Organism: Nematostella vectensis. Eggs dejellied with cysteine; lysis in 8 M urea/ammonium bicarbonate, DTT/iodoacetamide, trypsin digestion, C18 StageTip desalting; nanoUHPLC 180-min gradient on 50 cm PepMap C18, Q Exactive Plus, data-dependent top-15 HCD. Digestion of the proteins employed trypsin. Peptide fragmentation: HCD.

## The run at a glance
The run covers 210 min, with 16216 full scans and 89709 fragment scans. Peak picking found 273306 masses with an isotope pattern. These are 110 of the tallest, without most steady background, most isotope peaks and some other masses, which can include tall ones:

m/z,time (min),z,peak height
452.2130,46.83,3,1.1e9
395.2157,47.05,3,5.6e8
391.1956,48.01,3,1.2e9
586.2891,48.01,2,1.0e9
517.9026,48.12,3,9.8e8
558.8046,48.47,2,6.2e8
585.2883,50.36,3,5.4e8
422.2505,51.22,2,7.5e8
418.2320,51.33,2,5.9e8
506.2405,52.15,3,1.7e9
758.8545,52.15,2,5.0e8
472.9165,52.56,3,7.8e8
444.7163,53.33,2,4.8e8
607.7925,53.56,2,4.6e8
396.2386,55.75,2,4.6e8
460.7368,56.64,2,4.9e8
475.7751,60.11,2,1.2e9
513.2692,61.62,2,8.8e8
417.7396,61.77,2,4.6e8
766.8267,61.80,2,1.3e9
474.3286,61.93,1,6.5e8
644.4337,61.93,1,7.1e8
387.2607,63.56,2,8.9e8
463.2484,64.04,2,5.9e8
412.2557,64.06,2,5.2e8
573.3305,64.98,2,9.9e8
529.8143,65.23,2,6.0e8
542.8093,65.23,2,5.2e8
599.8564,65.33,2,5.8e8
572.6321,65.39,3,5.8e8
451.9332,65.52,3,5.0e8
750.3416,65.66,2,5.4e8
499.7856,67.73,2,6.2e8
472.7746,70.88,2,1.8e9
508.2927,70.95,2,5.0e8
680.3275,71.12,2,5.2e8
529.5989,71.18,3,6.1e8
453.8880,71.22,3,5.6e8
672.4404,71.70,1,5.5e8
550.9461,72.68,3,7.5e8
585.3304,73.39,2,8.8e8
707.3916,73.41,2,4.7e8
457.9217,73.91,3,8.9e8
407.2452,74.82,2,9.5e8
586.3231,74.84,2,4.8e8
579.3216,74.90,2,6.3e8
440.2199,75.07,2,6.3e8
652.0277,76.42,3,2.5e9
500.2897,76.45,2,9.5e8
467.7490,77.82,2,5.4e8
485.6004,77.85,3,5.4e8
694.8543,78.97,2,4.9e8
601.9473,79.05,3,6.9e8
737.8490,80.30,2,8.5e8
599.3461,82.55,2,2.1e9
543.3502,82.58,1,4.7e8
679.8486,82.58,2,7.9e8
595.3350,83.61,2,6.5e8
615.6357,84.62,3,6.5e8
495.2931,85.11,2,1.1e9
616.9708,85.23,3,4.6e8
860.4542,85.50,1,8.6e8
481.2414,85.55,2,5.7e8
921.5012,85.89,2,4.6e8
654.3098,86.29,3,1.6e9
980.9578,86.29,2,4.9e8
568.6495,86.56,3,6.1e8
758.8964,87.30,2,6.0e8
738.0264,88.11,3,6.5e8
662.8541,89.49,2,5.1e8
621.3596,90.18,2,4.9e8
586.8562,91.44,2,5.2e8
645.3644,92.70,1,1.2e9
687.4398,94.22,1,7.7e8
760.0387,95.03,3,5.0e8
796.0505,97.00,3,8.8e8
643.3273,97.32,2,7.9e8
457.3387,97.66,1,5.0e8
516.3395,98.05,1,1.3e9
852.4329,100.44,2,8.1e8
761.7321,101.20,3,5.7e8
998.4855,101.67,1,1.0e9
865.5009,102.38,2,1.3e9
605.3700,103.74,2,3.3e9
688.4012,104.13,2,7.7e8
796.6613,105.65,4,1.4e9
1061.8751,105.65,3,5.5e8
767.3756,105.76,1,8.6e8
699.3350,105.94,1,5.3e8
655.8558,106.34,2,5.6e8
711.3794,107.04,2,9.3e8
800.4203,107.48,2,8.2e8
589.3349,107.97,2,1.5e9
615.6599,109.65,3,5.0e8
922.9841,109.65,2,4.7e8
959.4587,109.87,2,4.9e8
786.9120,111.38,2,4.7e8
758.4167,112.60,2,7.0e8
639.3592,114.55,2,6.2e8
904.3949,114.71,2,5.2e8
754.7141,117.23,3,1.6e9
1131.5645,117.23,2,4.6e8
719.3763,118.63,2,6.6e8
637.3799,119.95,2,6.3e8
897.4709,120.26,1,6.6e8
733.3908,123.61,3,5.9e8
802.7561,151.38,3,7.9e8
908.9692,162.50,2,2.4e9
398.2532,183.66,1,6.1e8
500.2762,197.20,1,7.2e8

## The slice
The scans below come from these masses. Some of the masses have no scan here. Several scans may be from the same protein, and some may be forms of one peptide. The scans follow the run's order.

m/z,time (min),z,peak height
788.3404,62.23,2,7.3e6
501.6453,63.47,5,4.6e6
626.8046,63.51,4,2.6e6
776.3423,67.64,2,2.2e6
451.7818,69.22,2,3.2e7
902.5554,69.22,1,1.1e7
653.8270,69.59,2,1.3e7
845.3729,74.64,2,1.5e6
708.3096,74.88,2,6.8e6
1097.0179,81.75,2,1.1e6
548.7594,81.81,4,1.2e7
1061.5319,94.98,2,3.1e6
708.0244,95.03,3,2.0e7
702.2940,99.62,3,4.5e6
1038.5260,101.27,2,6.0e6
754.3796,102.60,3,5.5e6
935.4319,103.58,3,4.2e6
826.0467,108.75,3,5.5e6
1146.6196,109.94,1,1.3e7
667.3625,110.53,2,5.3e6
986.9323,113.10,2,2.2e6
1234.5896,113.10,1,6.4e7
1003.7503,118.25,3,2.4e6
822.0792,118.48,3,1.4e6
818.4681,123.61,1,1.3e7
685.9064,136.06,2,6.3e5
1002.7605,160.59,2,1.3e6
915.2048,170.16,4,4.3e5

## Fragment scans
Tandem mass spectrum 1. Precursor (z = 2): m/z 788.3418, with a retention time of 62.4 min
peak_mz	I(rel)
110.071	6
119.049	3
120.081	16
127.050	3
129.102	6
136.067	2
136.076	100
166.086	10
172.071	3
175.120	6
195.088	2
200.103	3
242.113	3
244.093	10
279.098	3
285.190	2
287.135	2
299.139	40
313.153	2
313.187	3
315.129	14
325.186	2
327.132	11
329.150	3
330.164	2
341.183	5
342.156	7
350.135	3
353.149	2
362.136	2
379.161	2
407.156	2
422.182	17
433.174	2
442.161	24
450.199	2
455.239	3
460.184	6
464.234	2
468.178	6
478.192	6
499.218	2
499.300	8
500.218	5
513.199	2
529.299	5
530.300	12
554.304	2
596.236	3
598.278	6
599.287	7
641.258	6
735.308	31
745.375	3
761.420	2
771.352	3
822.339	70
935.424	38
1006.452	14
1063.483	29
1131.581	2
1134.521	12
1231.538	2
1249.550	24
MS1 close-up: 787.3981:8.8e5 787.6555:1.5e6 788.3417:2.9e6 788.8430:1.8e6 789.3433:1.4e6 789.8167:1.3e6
Proposed sequence: YYDAGAISPTDC(+57.02)SR (confident, 99%)
Peak labels: immonium Y at 136.076, y1+ at 175.120, internal AGA at 200.103, internal DAG at 244.093, internal YD at 279.098, a2+ at 299.139, internal AGAI at 313.187, internal DAGA at 315.129, b2+ at 327.132, internal YDA at 350.135, internal YDAG at 407.156, y3+ at 422.182, b3+ at 442.161, b4+ at 513.199, b6+ at 641.258, y6+ at 735.308, y7+ at 822.339, y8+ at 935.424, y9+ at 1006.452, y10+ at 1063.483, y11+ at 1134.521, y12-H2O+ at 1231.538, y12+ at 1249.550

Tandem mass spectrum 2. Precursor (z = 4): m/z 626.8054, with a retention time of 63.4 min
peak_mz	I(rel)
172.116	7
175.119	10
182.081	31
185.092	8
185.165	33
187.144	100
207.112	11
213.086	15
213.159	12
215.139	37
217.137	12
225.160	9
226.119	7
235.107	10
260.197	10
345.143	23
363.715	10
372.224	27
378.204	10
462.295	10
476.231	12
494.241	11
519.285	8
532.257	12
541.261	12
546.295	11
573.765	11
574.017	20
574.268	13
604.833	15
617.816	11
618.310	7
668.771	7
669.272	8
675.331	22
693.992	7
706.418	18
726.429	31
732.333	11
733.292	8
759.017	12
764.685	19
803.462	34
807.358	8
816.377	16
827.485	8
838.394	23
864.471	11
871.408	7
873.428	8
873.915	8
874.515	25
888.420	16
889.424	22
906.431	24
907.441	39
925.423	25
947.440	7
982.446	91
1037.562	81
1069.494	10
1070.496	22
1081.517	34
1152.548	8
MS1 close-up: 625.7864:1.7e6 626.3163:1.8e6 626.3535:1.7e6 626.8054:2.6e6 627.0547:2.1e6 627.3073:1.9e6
Proposed sequence: VLPDWFAHDHSNEETPTRPQK (confident, 99%)
Peak labels: a2+ at 185.165, b2+ at 213.159, y6++ at 363.715, y3+ at 372.224, b9-H2O++ at 532.257, b9++ at 541.261, y19++++ at 573.765, y19++++ iso1 at 574.017, y19++++ iso2 at 574.268, y17+++ at 693.992, y6+ at 726.429, y18+++ at 732.333, y19+++ at 764.685, y7+ at 827.485, y14++ at 838.394, y15++ at 873.915, y16++ at 947.440, b9+ at 1081.517

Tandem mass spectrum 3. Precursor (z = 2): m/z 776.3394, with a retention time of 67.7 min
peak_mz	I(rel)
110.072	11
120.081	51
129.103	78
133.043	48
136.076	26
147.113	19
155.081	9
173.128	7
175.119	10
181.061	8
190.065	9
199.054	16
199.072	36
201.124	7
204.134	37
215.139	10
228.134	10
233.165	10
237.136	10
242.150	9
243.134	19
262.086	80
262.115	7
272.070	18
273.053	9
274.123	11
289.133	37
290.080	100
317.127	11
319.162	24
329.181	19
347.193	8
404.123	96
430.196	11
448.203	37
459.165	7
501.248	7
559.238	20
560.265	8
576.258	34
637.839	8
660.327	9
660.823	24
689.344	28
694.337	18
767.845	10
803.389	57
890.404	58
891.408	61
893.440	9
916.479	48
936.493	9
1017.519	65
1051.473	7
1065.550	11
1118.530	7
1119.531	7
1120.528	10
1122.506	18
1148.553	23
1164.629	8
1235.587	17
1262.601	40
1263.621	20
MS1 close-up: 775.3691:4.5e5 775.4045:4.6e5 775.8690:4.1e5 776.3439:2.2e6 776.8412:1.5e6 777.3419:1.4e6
Proposed sequence: C(+57.02)ENMTLNLQEDGK (confident, 99%)
Peak labels: y1-H2O+ at 129.103, a1+ at 133.043, y1+ at 147.113, y2+ at 204.134, internal TL at 215.139, internal LN at 228.134, internal LQ at 242.150, a2+ at 262.086, b2-H2O+ at 272.070, b2+ at 290.080, y3+ at 319.162, internal TLN at 329.181, b3+ at 404.123, y4-H2O+ at 430.196, y4+ at 448.203, y5-NH3+ at 559.238, y5+ at 576.258, y6+ at 689.344, y7+ at 803.389, y8+ at 916.479, y9+ at 1017.519, y10+ at 1148.553, y11+ at 1262.601

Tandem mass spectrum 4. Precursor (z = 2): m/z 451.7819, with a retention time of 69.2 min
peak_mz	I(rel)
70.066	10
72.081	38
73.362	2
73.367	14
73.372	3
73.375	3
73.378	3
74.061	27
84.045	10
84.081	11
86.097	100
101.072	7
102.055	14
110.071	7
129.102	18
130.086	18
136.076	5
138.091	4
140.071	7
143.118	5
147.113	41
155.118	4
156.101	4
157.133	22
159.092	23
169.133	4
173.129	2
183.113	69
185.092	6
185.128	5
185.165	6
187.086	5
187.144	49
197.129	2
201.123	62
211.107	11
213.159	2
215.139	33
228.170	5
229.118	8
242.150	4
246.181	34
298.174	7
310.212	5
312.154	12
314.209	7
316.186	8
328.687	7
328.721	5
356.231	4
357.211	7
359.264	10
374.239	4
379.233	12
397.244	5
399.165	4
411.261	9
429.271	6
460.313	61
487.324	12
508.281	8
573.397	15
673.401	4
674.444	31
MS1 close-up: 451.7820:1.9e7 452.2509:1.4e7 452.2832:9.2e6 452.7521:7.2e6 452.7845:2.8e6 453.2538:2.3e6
Proposed sequence: EVTITLVK (confident, 99%)
Peak labels: immonium V at 72.081, immonium T at 74.061, immonium E-H2O at 84.045, immonium K-NH3 at 84.081, immonium L/I at 86.097, a1+ at 102.055, y1-H2O+ at 129.102, y1-NH3+ at 130.086, y1+ at 147.113, internal LV-CO at 185.165, internal TI-CO at 187.144, internal TI-H2O at 197.129, a2+ at 201.123, b2-H2O+ at 211.107, internal LV at 213.159, internal TI at 215.139, y2-H2O+ at 228.170, b2+ at 229.118, y2+ at 246.181, internal TIT-H2O at 298.174, b3-H2O+ at 312.154, internal VTI at 314.209, internal TIT at 316.186, y6-H2O++ at 328.721, y3+ at 359.264, internal TITL at 429.271, y4+ at 460.313, y5+ at 573.397, y6+ at 674.444

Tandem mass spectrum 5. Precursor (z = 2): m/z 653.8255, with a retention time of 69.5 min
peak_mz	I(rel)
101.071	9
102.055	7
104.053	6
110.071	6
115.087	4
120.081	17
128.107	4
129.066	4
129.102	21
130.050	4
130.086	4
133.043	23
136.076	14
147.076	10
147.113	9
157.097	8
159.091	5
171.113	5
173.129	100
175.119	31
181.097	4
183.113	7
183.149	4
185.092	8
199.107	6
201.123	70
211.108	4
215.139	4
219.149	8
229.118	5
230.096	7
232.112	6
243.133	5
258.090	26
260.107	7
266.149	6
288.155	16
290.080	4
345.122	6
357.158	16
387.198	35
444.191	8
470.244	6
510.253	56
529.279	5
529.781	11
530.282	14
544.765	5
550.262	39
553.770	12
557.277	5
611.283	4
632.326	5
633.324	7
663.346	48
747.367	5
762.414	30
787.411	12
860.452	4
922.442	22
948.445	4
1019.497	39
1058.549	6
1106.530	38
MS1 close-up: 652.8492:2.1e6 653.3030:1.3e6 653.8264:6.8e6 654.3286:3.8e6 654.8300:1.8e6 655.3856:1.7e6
Proposed sequence: TVSPC(+57.02)VLYPDR (confident, 99%)
Peak labels: immonium C(cam) at 133.043, immonium Y at 136.076, internal SP-CO at 157.097, a2+ at 173.129, y1+ at 175.119, b2-H2O+ at 183.113, internal SP at 185.092, b2+ at 201.123, internal PC(+57.02)-CO at 230.096, internal C(+57.02)V-CO at 232.112, internal PC(+57.02) at 258.090, internal C(+57.02)V at 260.107, b3+ at 288.155, internal SPC(+57.02) at 345.122, internal PC(+57.02)V at 357.158, y3+ at 387.198, internal VSPC(+57.02) at 444.191, internal PC(+57.02)VL at 470.244, y8++ at 510.253, y9-H2O++ at 544.765, y4+ at 550.262, y9++ at 553.770, y5+ at 663.346, y6+ at 762.414, y7+ at 922.442, y8+ at 1019.497, y9+ at 1106.530

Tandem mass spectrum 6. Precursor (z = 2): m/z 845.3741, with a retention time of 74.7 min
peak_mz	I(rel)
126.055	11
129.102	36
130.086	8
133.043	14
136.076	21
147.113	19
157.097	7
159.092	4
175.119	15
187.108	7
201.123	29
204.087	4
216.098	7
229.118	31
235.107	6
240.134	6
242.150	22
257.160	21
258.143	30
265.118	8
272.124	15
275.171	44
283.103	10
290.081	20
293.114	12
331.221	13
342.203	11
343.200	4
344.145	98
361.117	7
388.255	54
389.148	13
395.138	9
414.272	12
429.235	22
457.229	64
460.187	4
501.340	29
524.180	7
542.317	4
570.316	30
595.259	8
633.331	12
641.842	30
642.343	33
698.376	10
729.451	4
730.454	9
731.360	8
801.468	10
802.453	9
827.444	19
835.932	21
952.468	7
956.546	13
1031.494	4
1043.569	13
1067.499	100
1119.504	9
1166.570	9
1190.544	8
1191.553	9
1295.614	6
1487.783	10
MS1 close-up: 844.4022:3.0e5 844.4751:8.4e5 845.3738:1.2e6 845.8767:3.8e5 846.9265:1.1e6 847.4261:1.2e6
Proposed sequence: YAC(+57.02)EVPEEYISSSR (probable, 90%)
Peak labels: immonium C(cam) at 133.043, immonium Y at 136.076, y1+ at 175.119, b2+ at 235.107, b3+ at 395.138, b4+ at 524.180, y9+ at 1067.499, y10+ at 1166.570, y11+ at 1295.614

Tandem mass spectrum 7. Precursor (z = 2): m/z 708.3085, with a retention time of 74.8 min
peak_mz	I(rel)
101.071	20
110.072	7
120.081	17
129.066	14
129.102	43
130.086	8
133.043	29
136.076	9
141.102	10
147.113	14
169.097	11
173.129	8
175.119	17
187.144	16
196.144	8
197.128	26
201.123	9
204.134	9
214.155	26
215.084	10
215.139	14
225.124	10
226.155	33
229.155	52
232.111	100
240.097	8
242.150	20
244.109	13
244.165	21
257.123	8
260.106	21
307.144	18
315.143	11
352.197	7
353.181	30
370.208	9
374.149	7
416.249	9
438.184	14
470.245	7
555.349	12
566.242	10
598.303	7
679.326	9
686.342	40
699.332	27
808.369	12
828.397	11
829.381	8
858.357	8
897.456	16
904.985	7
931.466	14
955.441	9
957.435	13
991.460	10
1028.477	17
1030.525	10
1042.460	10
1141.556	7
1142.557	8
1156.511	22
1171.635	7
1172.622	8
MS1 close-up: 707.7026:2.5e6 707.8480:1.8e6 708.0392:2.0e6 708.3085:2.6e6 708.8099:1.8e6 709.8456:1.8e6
Proposed sequence: C(+57.02)VNSFELQMC(+57.02)K (confident, 99%)
Peak labels: immonium Q at 101.071, immonium F at 120.081, y1-H2O+ at 129.102, y1-NH3+ at 130.086, a1+ at 133.043, y1+ at 147.113, a2+ at 232.111, b2+ at 260.106, y2+ at 307.144, b3+ at 374.149, y3+ at 438.184, y4+ at 566.242, y5+ at 679.326, y6+ at 808.369, y7+ at 955.441, y9+ at 1156.511

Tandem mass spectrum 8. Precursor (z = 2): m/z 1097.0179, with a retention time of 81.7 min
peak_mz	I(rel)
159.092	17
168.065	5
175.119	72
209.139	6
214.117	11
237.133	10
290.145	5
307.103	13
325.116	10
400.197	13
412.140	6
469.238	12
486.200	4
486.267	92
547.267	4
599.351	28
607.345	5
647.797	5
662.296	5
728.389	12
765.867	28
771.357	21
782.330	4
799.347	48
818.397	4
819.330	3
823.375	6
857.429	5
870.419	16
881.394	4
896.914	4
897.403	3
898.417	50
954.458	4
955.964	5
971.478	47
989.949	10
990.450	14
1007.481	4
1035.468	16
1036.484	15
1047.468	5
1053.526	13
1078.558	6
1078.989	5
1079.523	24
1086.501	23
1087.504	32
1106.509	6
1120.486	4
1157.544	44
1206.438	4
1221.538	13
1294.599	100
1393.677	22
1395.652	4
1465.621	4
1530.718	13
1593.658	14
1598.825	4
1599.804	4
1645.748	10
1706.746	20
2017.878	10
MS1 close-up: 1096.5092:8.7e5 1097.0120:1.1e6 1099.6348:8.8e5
Proposed sequence: VNWFDHVHADNEEIPVDR isolated at M+1 (confident, 99%)
Peak labels: immonium W at 159.092, y1+ at 175.119, internal HV-CO at 209.139, b2+ at 214.117, internal HV at 237.133, y2+ at 290.145, b3+ at 400.197, y4-NH3+ at 469.238, y4+ at 486.267, b4+ at 547.267, y5+ at 599.351, y11++ at 647.797, b5+ at 662.296, y6+ at 728.389, y13++ at 765.867, a6+ at 771.357, b6-NH3+ at 782.330, b6+ at 799.347, y14++ at 823.375, y7+ at 857.429, a7+ at 870.419, b7-NH3+ at 881.394, y15++ at 896.914, b7+ at 898.417, y8-NH3+ at 954.458, y8+ at 971.478, y16++ at 989.949, y16++ iso1 at 990.450, a8+ at 1007.481, b8+ at 1035.468, y9+ at 1086.501, prec-H2O++ at 1087.504, b9+ at 1106.509, y10+ at 1157.544, b10+ at 1221.538, y11+ at 1294.599, y12+ at 1393.677, y13+ at 1530.718, b13+ at 1593.658, y14+ at 1645.748, b14+ at 1706.746, b17+ at 2017.878

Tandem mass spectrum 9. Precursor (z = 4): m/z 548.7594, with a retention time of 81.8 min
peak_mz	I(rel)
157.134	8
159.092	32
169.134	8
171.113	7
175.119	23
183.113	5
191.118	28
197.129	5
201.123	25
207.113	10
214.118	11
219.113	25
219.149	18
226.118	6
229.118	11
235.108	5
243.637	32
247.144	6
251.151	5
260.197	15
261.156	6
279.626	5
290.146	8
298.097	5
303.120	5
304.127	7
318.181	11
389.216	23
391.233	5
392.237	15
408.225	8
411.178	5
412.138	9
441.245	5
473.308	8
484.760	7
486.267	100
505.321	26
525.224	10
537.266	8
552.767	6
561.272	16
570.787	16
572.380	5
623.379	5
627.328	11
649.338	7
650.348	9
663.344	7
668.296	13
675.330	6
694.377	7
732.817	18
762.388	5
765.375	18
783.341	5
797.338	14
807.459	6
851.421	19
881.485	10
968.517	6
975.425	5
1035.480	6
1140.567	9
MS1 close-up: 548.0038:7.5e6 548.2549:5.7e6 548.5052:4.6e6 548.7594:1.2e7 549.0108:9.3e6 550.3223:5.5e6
Proposed sequence: VNWFDHVHADNEEIPVDR (confident, 99%)
Peak labels: immonium W at 159.092, y1+ at 175.119, b2+ at 214.118, y4++ at 243.637, y2+ at 290.146, y3+ at 389.216, y4+ at 486.267, b11++ at 668.296, b12++ at 732.817, b13++ at 797.338, b8+ at 1035.480

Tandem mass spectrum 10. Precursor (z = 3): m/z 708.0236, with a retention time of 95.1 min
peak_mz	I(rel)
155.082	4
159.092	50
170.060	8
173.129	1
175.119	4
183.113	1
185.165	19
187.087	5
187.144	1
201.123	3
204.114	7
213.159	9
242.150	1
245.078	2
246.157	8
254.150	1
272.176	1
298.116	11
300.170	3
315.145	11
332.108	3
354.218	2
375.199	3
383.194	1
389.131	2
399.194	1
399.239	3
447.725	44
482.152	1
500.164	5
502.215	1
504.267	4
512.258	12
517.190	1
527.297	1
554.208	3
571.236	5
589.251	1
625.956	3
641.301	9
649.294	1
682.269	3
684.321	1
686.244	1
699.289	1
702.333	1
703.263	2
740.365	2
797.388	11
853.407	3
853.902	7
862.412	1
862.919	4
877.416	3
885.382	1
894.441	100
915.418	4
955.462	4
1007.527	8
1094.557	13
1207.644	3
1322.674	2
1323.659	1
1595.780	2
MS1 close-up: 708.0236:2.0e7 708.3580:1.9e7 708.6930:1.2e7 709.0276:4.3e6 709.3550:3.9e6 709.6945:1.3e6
Proposed sequence: VLWQGSEDLSLPGVEHEAR (confident, 99%)
Peak labels: internal PG at 155.082, immonium W at 159.092, internal LS-CO at 173.129, y1+ at 175.119, internal LS-H2O at 183.113, a2+ at 185.165, internal LS at 201.123, b2+ at 213.159, internal ED at 245.078, y2+ at 246.157, internal PGV at 254.150, internal LW-CO at 272.176, internal LW at 300.170, internal WQ at 315.145, internal SED at 332.108, y3+ at 375.199, internal PGVE at 383.194, internal GSED at 389.131, y7++ at 399.194, b3+ at 399.239, y8++ at 447.725, y9++ at 504.267, y4+ at 512.258, b4+ at 527.297, y5+ at 641.301, internal PGVEHE at 649.294, y6+ at 740.365, y7+ at 797.388, y16-H2O++ at 853.407, y16-NH3++ at 853.902, y16++ at 862.412, y8-NH3+ at 877.416, y8+ at 894.441, b8+ at 915.418, y17++ at 955.462, y9+ at 1007.527, y10+ at 1094.557, y11+ at 1207.644, y12+ at 1322.674, y15+ at 1595.780

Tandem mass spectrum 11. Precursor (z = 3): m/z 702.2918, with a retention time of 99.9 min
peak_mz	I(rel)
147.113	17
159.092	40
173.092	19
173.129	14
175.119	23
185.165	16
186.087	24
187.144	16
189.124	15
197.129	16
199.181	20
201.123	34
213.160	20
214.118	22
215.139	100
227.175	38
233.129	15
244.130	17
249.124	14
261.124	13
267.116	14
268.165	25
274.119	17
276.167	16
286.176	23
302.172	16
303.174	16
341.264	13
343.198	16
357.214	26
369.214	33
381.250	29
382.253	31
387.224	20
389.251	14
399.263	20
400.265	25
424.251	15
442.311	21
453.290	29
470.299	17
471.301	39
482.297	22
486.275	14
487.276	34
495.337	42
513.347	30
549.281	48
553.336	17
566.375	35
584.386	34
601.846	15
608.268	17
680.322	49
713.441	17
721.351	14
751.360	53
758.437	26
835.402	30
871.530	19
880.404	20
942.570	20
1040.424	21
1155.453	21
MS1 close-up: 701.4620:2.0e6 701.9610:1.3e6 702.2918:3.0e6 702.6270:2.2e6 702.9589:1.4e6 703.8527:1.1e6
Proposed sequence: GGVFDC(+57.02)TNVDC(+57.02)EAMC(+57.02)LTR (confident, 99%)
Peak labels: y1+ at 175.119, b3+ at 214.118, y2+ at 276.167, y3+ at 389.251, y4+ at 549.281, y5+ at 680.322, y6+ at 751.360, y7+ at 880.404, y8+ at 1040.424, y9+ at 1155.453

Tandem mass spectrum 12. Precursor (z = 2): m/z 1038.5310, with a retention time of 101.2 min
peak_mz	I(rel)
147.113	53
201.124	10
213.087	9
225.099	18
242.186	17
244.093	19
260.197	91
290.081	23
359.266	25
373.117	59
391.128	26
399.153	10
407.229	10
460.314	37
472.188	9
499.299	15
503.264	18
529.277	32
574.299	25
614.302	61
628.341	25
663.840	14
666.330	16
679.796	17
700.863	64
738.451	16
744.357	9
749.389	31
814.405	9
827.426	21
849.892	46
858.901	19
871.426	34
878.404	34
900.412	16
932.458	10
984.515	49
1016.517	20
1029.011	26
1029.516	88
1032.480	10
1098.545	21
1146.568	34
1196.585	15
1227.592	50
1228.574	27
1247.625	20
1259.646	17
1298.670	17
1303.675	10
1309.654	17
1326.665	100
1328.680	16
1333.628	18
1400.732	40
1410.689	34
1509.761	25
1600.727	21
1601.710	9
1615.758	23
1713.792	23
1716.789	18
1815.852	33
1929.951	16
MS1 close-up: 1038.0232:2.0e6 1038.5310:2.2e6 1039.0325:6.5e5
Proposed sequence: no reliable match

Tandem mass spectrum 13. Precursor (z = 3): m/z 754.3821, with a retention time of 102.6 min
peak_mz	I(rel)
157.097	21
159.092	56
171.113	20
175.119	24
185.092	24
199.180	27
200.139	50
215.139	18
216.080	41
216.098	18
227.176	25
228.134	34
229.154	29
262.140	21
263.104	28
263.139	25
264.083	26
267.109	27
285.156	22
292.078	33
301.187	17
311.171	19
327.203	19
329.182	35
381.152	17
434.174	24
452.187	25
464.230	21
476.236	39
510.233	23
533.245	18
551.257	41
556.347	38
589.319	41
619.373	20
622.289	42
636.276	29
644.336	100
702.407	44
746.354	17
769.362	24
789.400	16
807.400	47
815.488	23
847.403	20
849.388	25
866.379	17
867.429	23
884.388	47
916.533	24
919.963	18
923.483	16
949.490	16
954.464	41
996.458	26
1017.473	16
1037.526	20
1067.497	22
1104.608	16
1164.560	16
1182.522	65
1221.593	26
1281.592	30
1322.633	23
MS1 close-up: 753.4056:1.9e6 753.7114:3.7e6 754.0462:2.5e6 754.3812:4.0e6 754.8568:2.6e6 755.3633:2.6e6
Proposed sequence: TPGSLLDVGEKFGLDSQAAAER (possible, 50%)
Peak labels: a2+ at 171.113, y1+ at 175.119, a3+ at 228.134, y15++ at 789.400, y8+ at 847.403, y11+ at 1164.560

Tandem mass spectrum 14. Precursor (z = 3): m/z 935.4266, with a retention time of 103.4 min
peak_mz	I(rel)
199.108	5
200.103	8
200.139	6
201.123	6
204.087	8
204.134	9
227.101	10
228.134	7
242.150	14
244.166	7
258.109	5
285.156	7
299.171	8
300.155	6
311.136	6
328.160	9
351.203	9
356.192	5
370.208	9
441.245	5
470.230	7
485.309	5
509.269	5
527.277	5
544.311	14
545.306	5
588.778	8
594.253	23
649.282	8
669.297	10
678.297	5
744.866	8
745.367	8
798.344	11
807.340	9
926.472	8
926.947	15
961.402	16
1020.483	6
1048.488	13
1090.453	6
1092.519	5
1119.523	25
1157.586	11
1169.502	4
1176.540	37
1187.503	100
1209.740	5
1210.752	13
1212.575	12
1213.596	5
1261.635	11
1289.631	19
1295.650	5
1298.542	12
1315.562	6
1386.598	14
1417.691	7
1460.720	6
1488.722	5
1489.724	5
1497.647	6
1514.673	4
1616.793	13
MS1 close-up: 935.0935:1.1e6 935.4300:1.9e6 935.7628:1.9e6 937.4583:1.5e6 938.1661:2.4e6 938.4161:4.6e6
Proposed sequence: GDRYWEQLAGIQAQPEYEC(+57.02)SAFGK isolated at M+1 (confident, 99%)
Peak labels: internal PE-CO at 199.108, internal QA at 200.103, y2+ at 204.134, internal PE at 227.101, internal QL at 242.150, internal EQ at 258.109, internal GIQ at 299.171, internal QAQ at 328.160, y3+ at 351.203, internal QLAG at 370.208, internal IQAQ at 441.245, y5+ at 509.269, b10++ at 588.778, y10++ at 594.253, y11-H2O++ at 649.282, y6+ at 669.297, b5+ at 678.297, b13++ at 744.866, b13++ iso1 at 745.367, y7+ at 798.344, b6+ at 807.340, y8+ at 961.402, a8+ at 1020.483, b8+ at 1048.488, y9+ at 1090.453, b9+ at 1119.523, y10-H2O+ at 1169.502, b10+ at 1176.540, y10+ at 1187.503, a11+ at 1261.635, b11+ at 1289.631, y11-NH3+ at 1298.542, y11+ at 1315.562, y12+ at 1386.598, b12+ at 1417.691, a13+ at 1460.720, b13+ at 1488.722, b13+ iso1 at 1489.724, y13-NH3+ at 1497.647, y13+ at 1514.673, b14+ at 1616.793

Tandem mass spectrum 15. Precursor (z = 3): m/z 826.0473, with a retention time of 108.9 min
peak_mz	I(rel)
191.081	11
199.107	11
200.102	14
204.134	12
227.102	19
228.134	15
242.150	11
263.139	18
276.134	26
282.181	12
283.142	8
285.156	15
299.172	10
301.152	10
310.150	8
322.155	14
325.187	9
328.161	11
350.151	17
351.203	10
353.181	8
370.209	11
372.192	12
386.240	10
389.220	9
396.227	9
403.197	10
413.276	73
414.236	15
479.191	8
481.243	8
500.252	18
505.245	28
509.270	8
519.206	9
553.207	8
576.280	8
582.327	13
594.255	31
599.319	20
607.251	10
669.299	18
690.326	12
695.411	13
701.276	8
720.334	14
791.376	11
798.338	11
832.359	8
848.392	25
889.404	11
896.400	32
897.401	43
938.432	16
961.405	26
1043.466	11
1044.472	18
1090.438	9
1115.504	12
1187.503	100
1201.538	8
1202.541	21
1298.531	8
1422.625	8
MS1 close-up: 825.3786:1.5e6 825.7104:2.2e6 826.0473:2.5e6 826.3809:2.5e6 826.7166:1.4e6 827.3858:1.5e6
Proposed sequence: YWEQLAGIQAQPEYEC(+57.02)SAFGK isolated at M+1 (probable, 95%)
Peak labels: y2+ at 204.134, internal LAG at 242.150, internal AFG at 276.134, internal GIQ at 299.172, a2+ at 322.155, internal QAQ at 328.161, b2+ at 350.151, y3+ at 351.203, internal QLAG at 370.209, b3+ at 479.191, y5+ at 509.270, internal PEYE at 519.206, y10++ at 594.255, b4+ at 607.251, y6+ at 669.299, b5+ at 720.334, b6+ at 791.376, y7+ at 798.338, b7+ at 848.392, y8+ at 961.405, y9+ at 1090.438, y10+ at 1187.503, y11-NH3+ at 1298.531

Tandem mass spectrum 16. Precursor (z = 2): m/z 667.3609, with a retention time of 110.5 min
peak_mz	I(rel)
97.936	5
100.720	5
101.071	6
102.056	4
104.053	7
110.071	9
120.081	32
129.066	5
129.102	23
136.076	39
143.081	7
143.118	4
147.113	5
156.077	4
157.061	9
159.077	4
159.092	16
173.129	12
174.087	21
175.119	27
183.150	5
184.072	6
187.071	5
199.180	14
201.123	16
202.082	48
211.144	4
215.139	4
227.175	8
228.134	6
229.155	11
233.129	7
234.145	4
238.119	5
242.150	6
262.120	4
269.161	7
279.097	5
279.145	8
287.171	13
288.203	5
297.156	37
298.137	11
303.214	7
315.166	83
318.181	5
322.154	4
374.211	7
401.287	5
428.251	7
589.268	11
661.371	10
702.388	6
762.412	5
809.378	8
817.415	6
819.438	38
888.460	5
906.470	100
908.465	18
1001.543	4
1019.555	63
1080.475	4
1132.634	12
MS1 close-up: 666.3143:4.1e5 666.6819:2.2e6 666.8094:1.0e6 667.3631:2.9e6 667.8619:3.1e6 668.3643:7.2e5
Proposed sequence: NSLLSGTMELLR (confident, 99%)
Peak labels: immonium E at 102.056, immonium M at 104.053, internal GT at 159.077, internal SL-CO at 173.129, a2+ at 174.087, y1+ at 175.119, b2-H2O+ at 184.072, internal LL-CO at 199.180, internal SL at 201.123, b2+ at 202.082, internal LL at 227.175, a3+ at 287.171, y2+ at 288.203, b3-H2O+ at 297.156, b3-NH3+ at 298.137, b3+ at 315.166, y3+ at 401.287, b4+ at 428.251, y5+ at 661.371, y6+ at 762.412, y7+ at 819.438, y8-H2O+ at 888.460, y8+ at 906.470, y9-H2O+ at 1001.543, y9+ at 1019.555, y10+ at 1132.634

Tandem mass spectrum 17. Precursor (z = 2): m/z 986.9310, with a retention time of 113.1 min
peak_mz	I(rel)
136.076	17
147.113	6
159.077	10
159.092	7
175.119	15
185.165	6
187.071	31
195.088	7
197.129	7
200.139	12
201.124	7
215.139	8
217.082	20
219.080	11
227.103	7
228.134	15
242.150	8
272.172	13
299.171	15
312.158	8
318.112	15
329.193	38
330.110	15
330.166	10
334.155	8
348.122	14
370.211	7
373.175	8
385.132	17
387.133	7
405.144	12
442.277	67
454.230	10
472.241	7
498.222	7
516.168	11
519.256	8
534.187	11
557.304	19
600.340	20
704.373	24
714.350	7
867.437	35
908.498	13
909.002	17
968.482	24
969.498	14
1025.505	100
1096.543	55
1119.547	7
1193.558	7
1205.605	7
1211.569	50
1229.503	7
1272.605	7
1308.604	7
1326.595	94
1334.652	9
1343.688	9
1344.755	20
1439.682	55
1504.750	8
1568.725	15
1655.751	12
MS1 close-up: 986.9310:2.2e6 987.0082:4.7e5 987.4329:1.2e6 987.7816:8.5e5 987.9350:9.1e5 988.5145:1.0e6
Proposed sequence: GEMSELDDAGTYFDLGPR (confident, 99%)
Peak labels: immonium Y at 136.076, a2+ at 159.077, y1+ at 175.119, b2+ at 187.071, internal SE at 217.082, internal MS at 219.080, y2+ at 272.172, internal SEL-H2O at 312.158, b3+ at 318.112, y3+ at 329.193, internal EMS-H2O at 330.110, internal SEL at 330.166, internal EMS at 348.122, b4-H2O+ at 387.133, b4+ at 405.144, y4+ at 442.277, b5+ at 534.187, y5+ at 557.304, y6+ at 704.373, y7+ at 867.437, y8+ at 968.482, y9+ at 1025.505, y10+ at 1096.543, y11-H2O+ at 1193.558, y11+ at 1211.569, y12+ at 1326.595, y13+ at 1439.682, y14+ at 1568.725, y15+ at 1655.751

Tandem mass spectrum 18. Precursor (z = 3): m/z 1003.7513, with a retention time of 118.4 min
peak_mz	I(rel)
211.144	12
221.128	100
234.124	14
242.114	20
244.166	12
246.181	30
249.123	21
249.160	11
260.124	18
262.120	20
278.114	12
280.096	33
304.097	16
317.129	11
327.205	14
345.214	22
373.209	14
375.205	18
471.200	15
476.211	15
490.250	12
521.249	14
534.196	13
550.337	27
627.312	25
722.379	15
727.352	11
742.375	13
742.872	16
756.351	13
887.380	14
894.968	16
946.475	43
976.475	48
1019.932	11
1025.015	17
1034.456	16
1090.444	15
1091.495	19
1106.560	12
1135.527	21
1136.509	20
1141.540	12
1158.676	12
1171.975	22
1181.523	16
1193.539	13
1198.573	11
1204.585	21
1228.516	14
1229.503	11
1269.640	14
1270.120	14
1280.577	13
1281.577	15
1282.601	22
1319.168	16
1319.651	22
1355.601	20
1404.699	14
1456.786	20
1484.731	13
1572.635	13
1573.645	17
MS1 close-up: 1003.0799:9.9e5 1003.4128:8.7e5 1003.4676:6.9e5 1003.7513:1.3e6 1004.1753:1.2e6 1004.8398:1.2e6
Proposed sequence: TFDGMLYNFESEGC(+57.02)GYTFMEHEDVK isolated at M+3 (likely, 65%); alternatively TFDGMLYN(+0.98)FESEGC(+57.02)GYTFMEHEDVK isolated at M+2 (unlikely, 25%)
Peak labels for the first candidate: a2+ at 221.128, y2+ at 246.181, b2+ at 249.123, internal DGM at 304.097, y4+ at 490.250, b5-H2O+ at 534.196, y5+ at 627.312, y6+ at 756.351, y7+ at 887.380, y8+ at 1034.456, y9+ at 1135.527, y10-H2O+ at 1280.577, y10-H2O+ iso1 at 1281.577, y11+ at 1355.601, y13+ at 1572.635, y13+ iso1 at 1573.645

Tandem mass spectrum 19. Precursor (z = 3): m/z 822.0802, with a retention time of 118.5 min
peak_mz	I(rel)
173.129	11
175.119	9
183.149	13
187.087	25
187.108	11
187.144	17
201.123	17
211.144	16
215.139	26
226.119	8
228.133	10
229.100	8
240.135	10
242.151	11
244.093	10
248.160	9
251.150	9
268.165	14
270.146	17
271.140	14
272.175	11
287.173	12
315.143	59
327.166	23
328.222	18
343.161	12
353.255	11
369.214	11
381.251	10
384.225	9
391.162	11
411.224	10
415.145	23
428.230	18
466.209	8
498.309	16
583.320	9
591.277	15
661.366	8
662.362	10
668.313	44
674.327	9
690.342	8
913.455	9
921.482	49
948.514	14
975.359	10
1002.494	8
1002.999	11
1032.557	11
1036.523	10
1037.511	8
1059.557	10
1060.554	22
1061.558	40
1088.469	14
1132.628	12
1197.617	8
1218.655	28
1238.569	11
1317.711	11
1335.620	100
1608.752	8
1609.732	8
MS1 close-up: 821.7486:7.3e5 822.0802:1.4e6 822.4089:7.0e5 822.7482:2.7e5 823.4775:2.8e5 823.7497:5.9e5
Proposed sequence: GAWLQSVLSSVPSDDPYYHITK isolated at M+1 (probable, 90%)
Peak labels: y2+ at 248.160, b3+ at 315.143, internal PSDD at 415.145, b4+ at 428.230, y5+ at 661.366, y11++ at 668.313, internal PYYHI at 674.327, y7+ at 921.482, y10+ at 1238.569, y11+ at 1335.620, y14+ at 1608.752

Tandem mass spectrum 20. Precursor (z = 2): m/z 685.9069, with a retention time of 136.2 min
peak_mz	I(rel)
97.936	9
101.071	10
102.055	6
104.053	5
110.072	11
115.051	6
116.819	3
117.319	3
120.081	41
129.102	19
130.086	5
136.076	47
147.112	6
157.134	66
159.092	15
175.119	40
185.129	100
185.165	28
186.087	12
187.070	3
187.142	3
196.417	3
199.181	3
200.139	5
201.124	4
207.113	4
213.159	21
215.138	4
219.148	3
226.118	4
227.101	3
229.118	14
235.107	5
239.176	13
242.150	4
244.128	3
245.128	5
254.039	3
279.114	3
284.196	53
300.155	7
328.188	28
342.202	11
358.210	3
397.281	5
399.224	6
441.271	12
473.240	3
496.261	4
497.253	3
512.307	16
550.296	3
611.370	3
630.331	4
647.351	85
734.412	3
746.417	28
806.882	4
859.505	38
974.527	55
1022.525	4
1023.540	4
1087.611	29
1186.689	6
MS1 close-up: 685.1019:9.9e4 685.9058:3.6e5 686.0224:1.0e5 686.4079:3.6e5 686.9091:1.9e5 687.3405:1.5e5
Proposed sequence: AIVIDLVPFLDR (confident, 99%)
Peak labels: immonium F at 120.081, a2+ at 157.134, y1+ at 175.119, b2+ at 185.129, internal IV-CO at 185.165, internal ID-CO at 201.124, internal IV at 213.159, internal ID at 229.118, internal PF at 245.128, b3+ at 284.196, internal VID at 328.188, internal IDL at 342.202, internal PFL at 358.210, b4+ at 397.281, internal IVID at 441.271, internal PFLD at 473.240, b5+ at 512.307, y4+ at 550.296, y5-NH3+ at 630.331, y5+ at 647.351, y6+ at 746.417, y7+ at 859.505, y8+ at 974.527, y9+ at 1087.611, y10+ at 1186.689

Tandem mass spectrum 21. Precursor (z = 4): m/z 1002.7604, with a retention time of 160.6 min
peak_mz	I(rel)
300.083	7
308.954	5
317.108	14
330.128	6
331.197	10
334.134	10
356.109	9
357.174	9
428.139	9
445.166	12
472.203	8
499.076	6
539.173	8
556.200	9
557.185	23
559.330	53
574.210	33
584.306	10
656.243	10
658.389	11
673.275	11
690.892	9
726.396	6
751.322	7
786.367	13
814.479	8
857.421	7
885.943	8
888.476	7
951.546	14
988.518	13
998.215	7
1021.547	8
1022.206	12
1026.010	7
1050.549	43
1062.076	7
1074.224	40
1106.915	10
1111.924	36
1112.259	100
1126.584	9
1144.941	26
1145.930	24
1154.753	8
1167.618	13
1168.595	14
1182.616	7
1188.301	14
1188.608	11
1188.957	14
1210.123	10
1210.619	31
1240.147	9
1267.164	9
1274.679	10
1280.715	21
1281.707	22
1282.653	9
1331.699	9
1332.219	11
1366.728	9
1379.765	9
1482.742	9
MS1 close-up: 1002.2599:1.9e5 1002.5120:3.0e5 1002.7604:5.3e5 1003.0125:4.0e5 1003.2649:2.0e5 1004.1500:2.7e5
Proposed sequence: SNDQEVLASVC(+57.02)AAIANIAKDEENLAVITDHGVVPMLAK isolated at M+2 (possible, 50%); alternatively SNDQEVLASVC(+57.02)AAIANIAKDEEN(+0.98)LAVITDHGVVPMLAK isolated at M+1 (unlikely, 25%); alternatively SNDQEVLASVC(+57.02)AAIAN(+0.98)IAKDEENLAVITDHGVVPMLAK isolated at M+1 (unlikely, 15%)
Peak labels for the first candidate: b3-NH3+ at 300.083, b3+ at 317.108, internal QEV at 357.174, b4-NH3+ at 428.139, b4+ at 445.166, internal DQEV at 472.203, b5-H2O+ at 556.200, b5-NH3+ at 557.185, y5+ at 559.330, b5+ at 574.210, y11++ at 584.306, b6-NH3+ at 656.243, y6+ at 658.389, b6+ at 673.275, b7+ at 786.367, y8+ at 814.479, y9+ at 951.546, y28+++ at 988.518, y29+++ at 1021.547, y19++ at 1026.010, y30+++ at 1050.549, y31+++ at 1074.224, y32+++ at 1111.924, y32+++ iso1 at 1112.259, y33+++ at 1144.941, y11+ at 1167.618, y24++ at 1274.679, y12+ at 1280.715, y26++ at 1366.728, y13+ at 1379.765

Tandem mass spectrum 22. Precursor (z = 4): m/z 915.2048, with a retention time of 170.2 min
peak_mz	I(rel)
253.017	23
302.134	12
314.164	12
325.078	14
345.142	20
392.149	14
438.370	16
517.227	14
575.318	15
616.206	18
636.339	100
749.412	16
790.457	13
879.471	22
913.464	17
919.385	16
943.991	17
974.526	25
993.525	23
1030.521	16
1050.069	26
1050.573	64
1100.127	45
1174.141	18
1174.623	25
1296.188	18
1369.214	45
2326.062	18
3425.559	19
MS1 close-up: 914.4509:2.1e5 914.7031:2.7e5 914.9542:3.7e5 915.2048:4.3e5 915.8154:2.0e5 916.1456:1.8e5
Proposed sequence: TAEC(+57.02)SQEIFEDFVLVESHVESLLDKLPGFSTK isolated at M+3 (probable, 90%)
Peak labels: b3+ at 302.134, y6+ at 636.339, y7+ at 749.412, y16++ at 879.471, b8+ at 919.385, y17++ at 943.991, y9-H2O+ at 974.526, y18++ at 993.525, y19++ at 1050.069, y19++ iso1 at 1050.573

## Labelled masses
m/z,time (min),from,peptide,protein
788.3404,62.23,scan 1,YYDAGAISPTDC(+57.02)SR,Uncharacterized protein (A7RWN6)
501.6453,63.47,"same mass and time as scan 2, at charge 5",VLPDWFAHDHSNEETPTRPQK,Uncharacterized protein (A7RUV4)
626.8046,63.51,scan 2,VLPDWFAHDHSNEETPTRPQK,Uncharacterized protein (A7RUV4)
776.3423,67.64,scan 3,C(+57.02)ENMTLNLQEDGK,C-CAP/cofactor C-like domain-containing protein (A7S3Z2)
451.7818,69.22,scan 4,EVTITLVK,Uncharacterized protein (A7RWN6)
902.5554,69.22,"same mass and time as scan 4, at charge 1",EVTITLVK,Uncharacterized protein (A7RWN6)
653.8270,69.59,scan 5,TVSPC(+57.02)VLYPDR,Uncharacterized protein (A7RWN6)
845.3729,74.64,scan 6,YAC(+57.02)EVPEEYISSSR,Protein DD3-3 (A7SJ97)
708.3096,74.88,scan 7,C(+57.02)VNSFELQMC(+57.02)K,Uncharacterized protein (A7RWN6)
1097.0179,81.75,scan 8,VNWFDHVHADNEEIPVDR isolated at M+1,Uncharacterized protein (A7RUV4)
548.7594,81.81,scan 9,VNWFDHVHADNEEIPVDR,Uncharacterized protein (A7RUV4)
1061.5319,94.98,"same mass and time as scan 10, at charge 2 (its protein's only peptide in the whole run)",VLWQGSEDLSLPGVEHEAR,Phosphodiesterase delta-like protein (A7SFK7) (rests on one peptide)
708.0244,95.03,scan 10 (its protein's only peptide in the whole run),VLWQGSEDLSLPGVEHEAR,Phosphodiesterase delta-like protein (A7SFK7) (rests on one peptide)
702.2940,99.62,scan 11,GGVFDC(+57.02)TNVDC(+57.02)EAMC(+57.02)LTR,Uncharacterized protein (A7RWN6)
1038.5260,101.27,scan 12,unknown,-
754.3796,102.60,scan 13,TPGSLLDVGEKFGLDSQAAAER (only a guess),"Protein DD3-3 (A7SJ97), if the peptide is right"
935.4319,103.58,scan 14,GDRYWEQLAGIQAQPEYEC(+57.02)SAFGK isolated at M+1,Uncharacterized protein (A7RWN6)
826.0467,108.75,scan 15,YWEQLAGIQAQPEYEC(+57.02)SAFGK isolated at M+1,Uncharacterized protein (A7RWN6)
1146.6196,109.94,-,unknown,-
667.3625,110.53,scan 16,NSLLSGTMELLR,C-CAP/cofactor C-like domain-containing protein (A7S3Z2)
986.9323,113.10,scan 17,GEMSELDDAGTYFDLGPR,Protein DD3-3 (A7SJ97)
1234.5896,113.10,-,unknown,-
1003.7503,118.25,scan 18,TFDGMLYNFESEGC(+57.02)GYTFMEHEDVK isolated at M+3 (uncertain),Uncharacterized protein (A7RWN6)
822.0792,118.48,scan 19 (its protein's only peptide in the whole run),GAWLQSVLSSVPSDDPYYHITK isolated at M+1,Conserved oligomeric Golgi complex subunit 8 (A7SWX3) (rests on one peptide)
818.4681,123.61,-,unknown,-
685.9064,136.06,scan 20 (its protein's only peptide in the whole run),AIVIDLVPFLDR,Conserved oligomeric Golgi complex subunit 8 (A7SWX3) (rests on one peptide)
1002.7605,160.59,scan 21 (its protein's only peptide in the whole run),SNDQEVLASVC(+57.02)AAIANIAKDEENLAVITDHGVVPMLAK isolated at M+2 (uncertain),Armadillo repeat-containing protein 4 (A7RXR2) (rests on one peptide)
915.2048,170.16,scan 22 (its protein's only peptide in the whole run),TAEC(+57.02)SQEIFEDFVLVESHVESLLDKLPGFSTK isolated at M+3,Conserved oligomeric Golgi complex subunit 8 (A7SWX3) (rests on one peptide)

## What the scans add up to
- Scans 1, 4, 5, 7, 11, 14, 15 and 18: 8 peptides of Uncharacterized protein (NEMVEDRAFT_v1g203270, A7RWN6). These scans cover residues 1210-1227, 1283-1296, 1300-1323, 1328-1352, 1360-1378 and 1511-1521 of its 1633 residues.
- Scans 2, 8 and 9: 2 peptides of Uncharacterized protein (NEMVEDRAFT_v1g232296, A7RUV4). These scans cover residues 93-110 and 127-147 of its 178 residues.
- Scans 3 and 16: 2 peptides of C-CAP/cofactor C-like domain-containing protein (NEMVEDRAFT_v1g242688, A7S3Z2). These scans cover residues 75-99 of its 215 residues.
- Scans 6 and 17: 2 peptides of Protein DD3-3 (NEMVEDRAFT_v1g190366, A7SJ97). These scans cover residues 215-228 and 534-551 of its 771 residues. Scan 13 may belong here too.
- Scans 19, 20 and 22: 3 peptides of Conserved oligomeric Golgi complex subunit 8 (NEMVEDRAFT_v1g175156, A7SWX3). These scans cover residues 80-111, 239-260 and 487-498 of its 610 residues.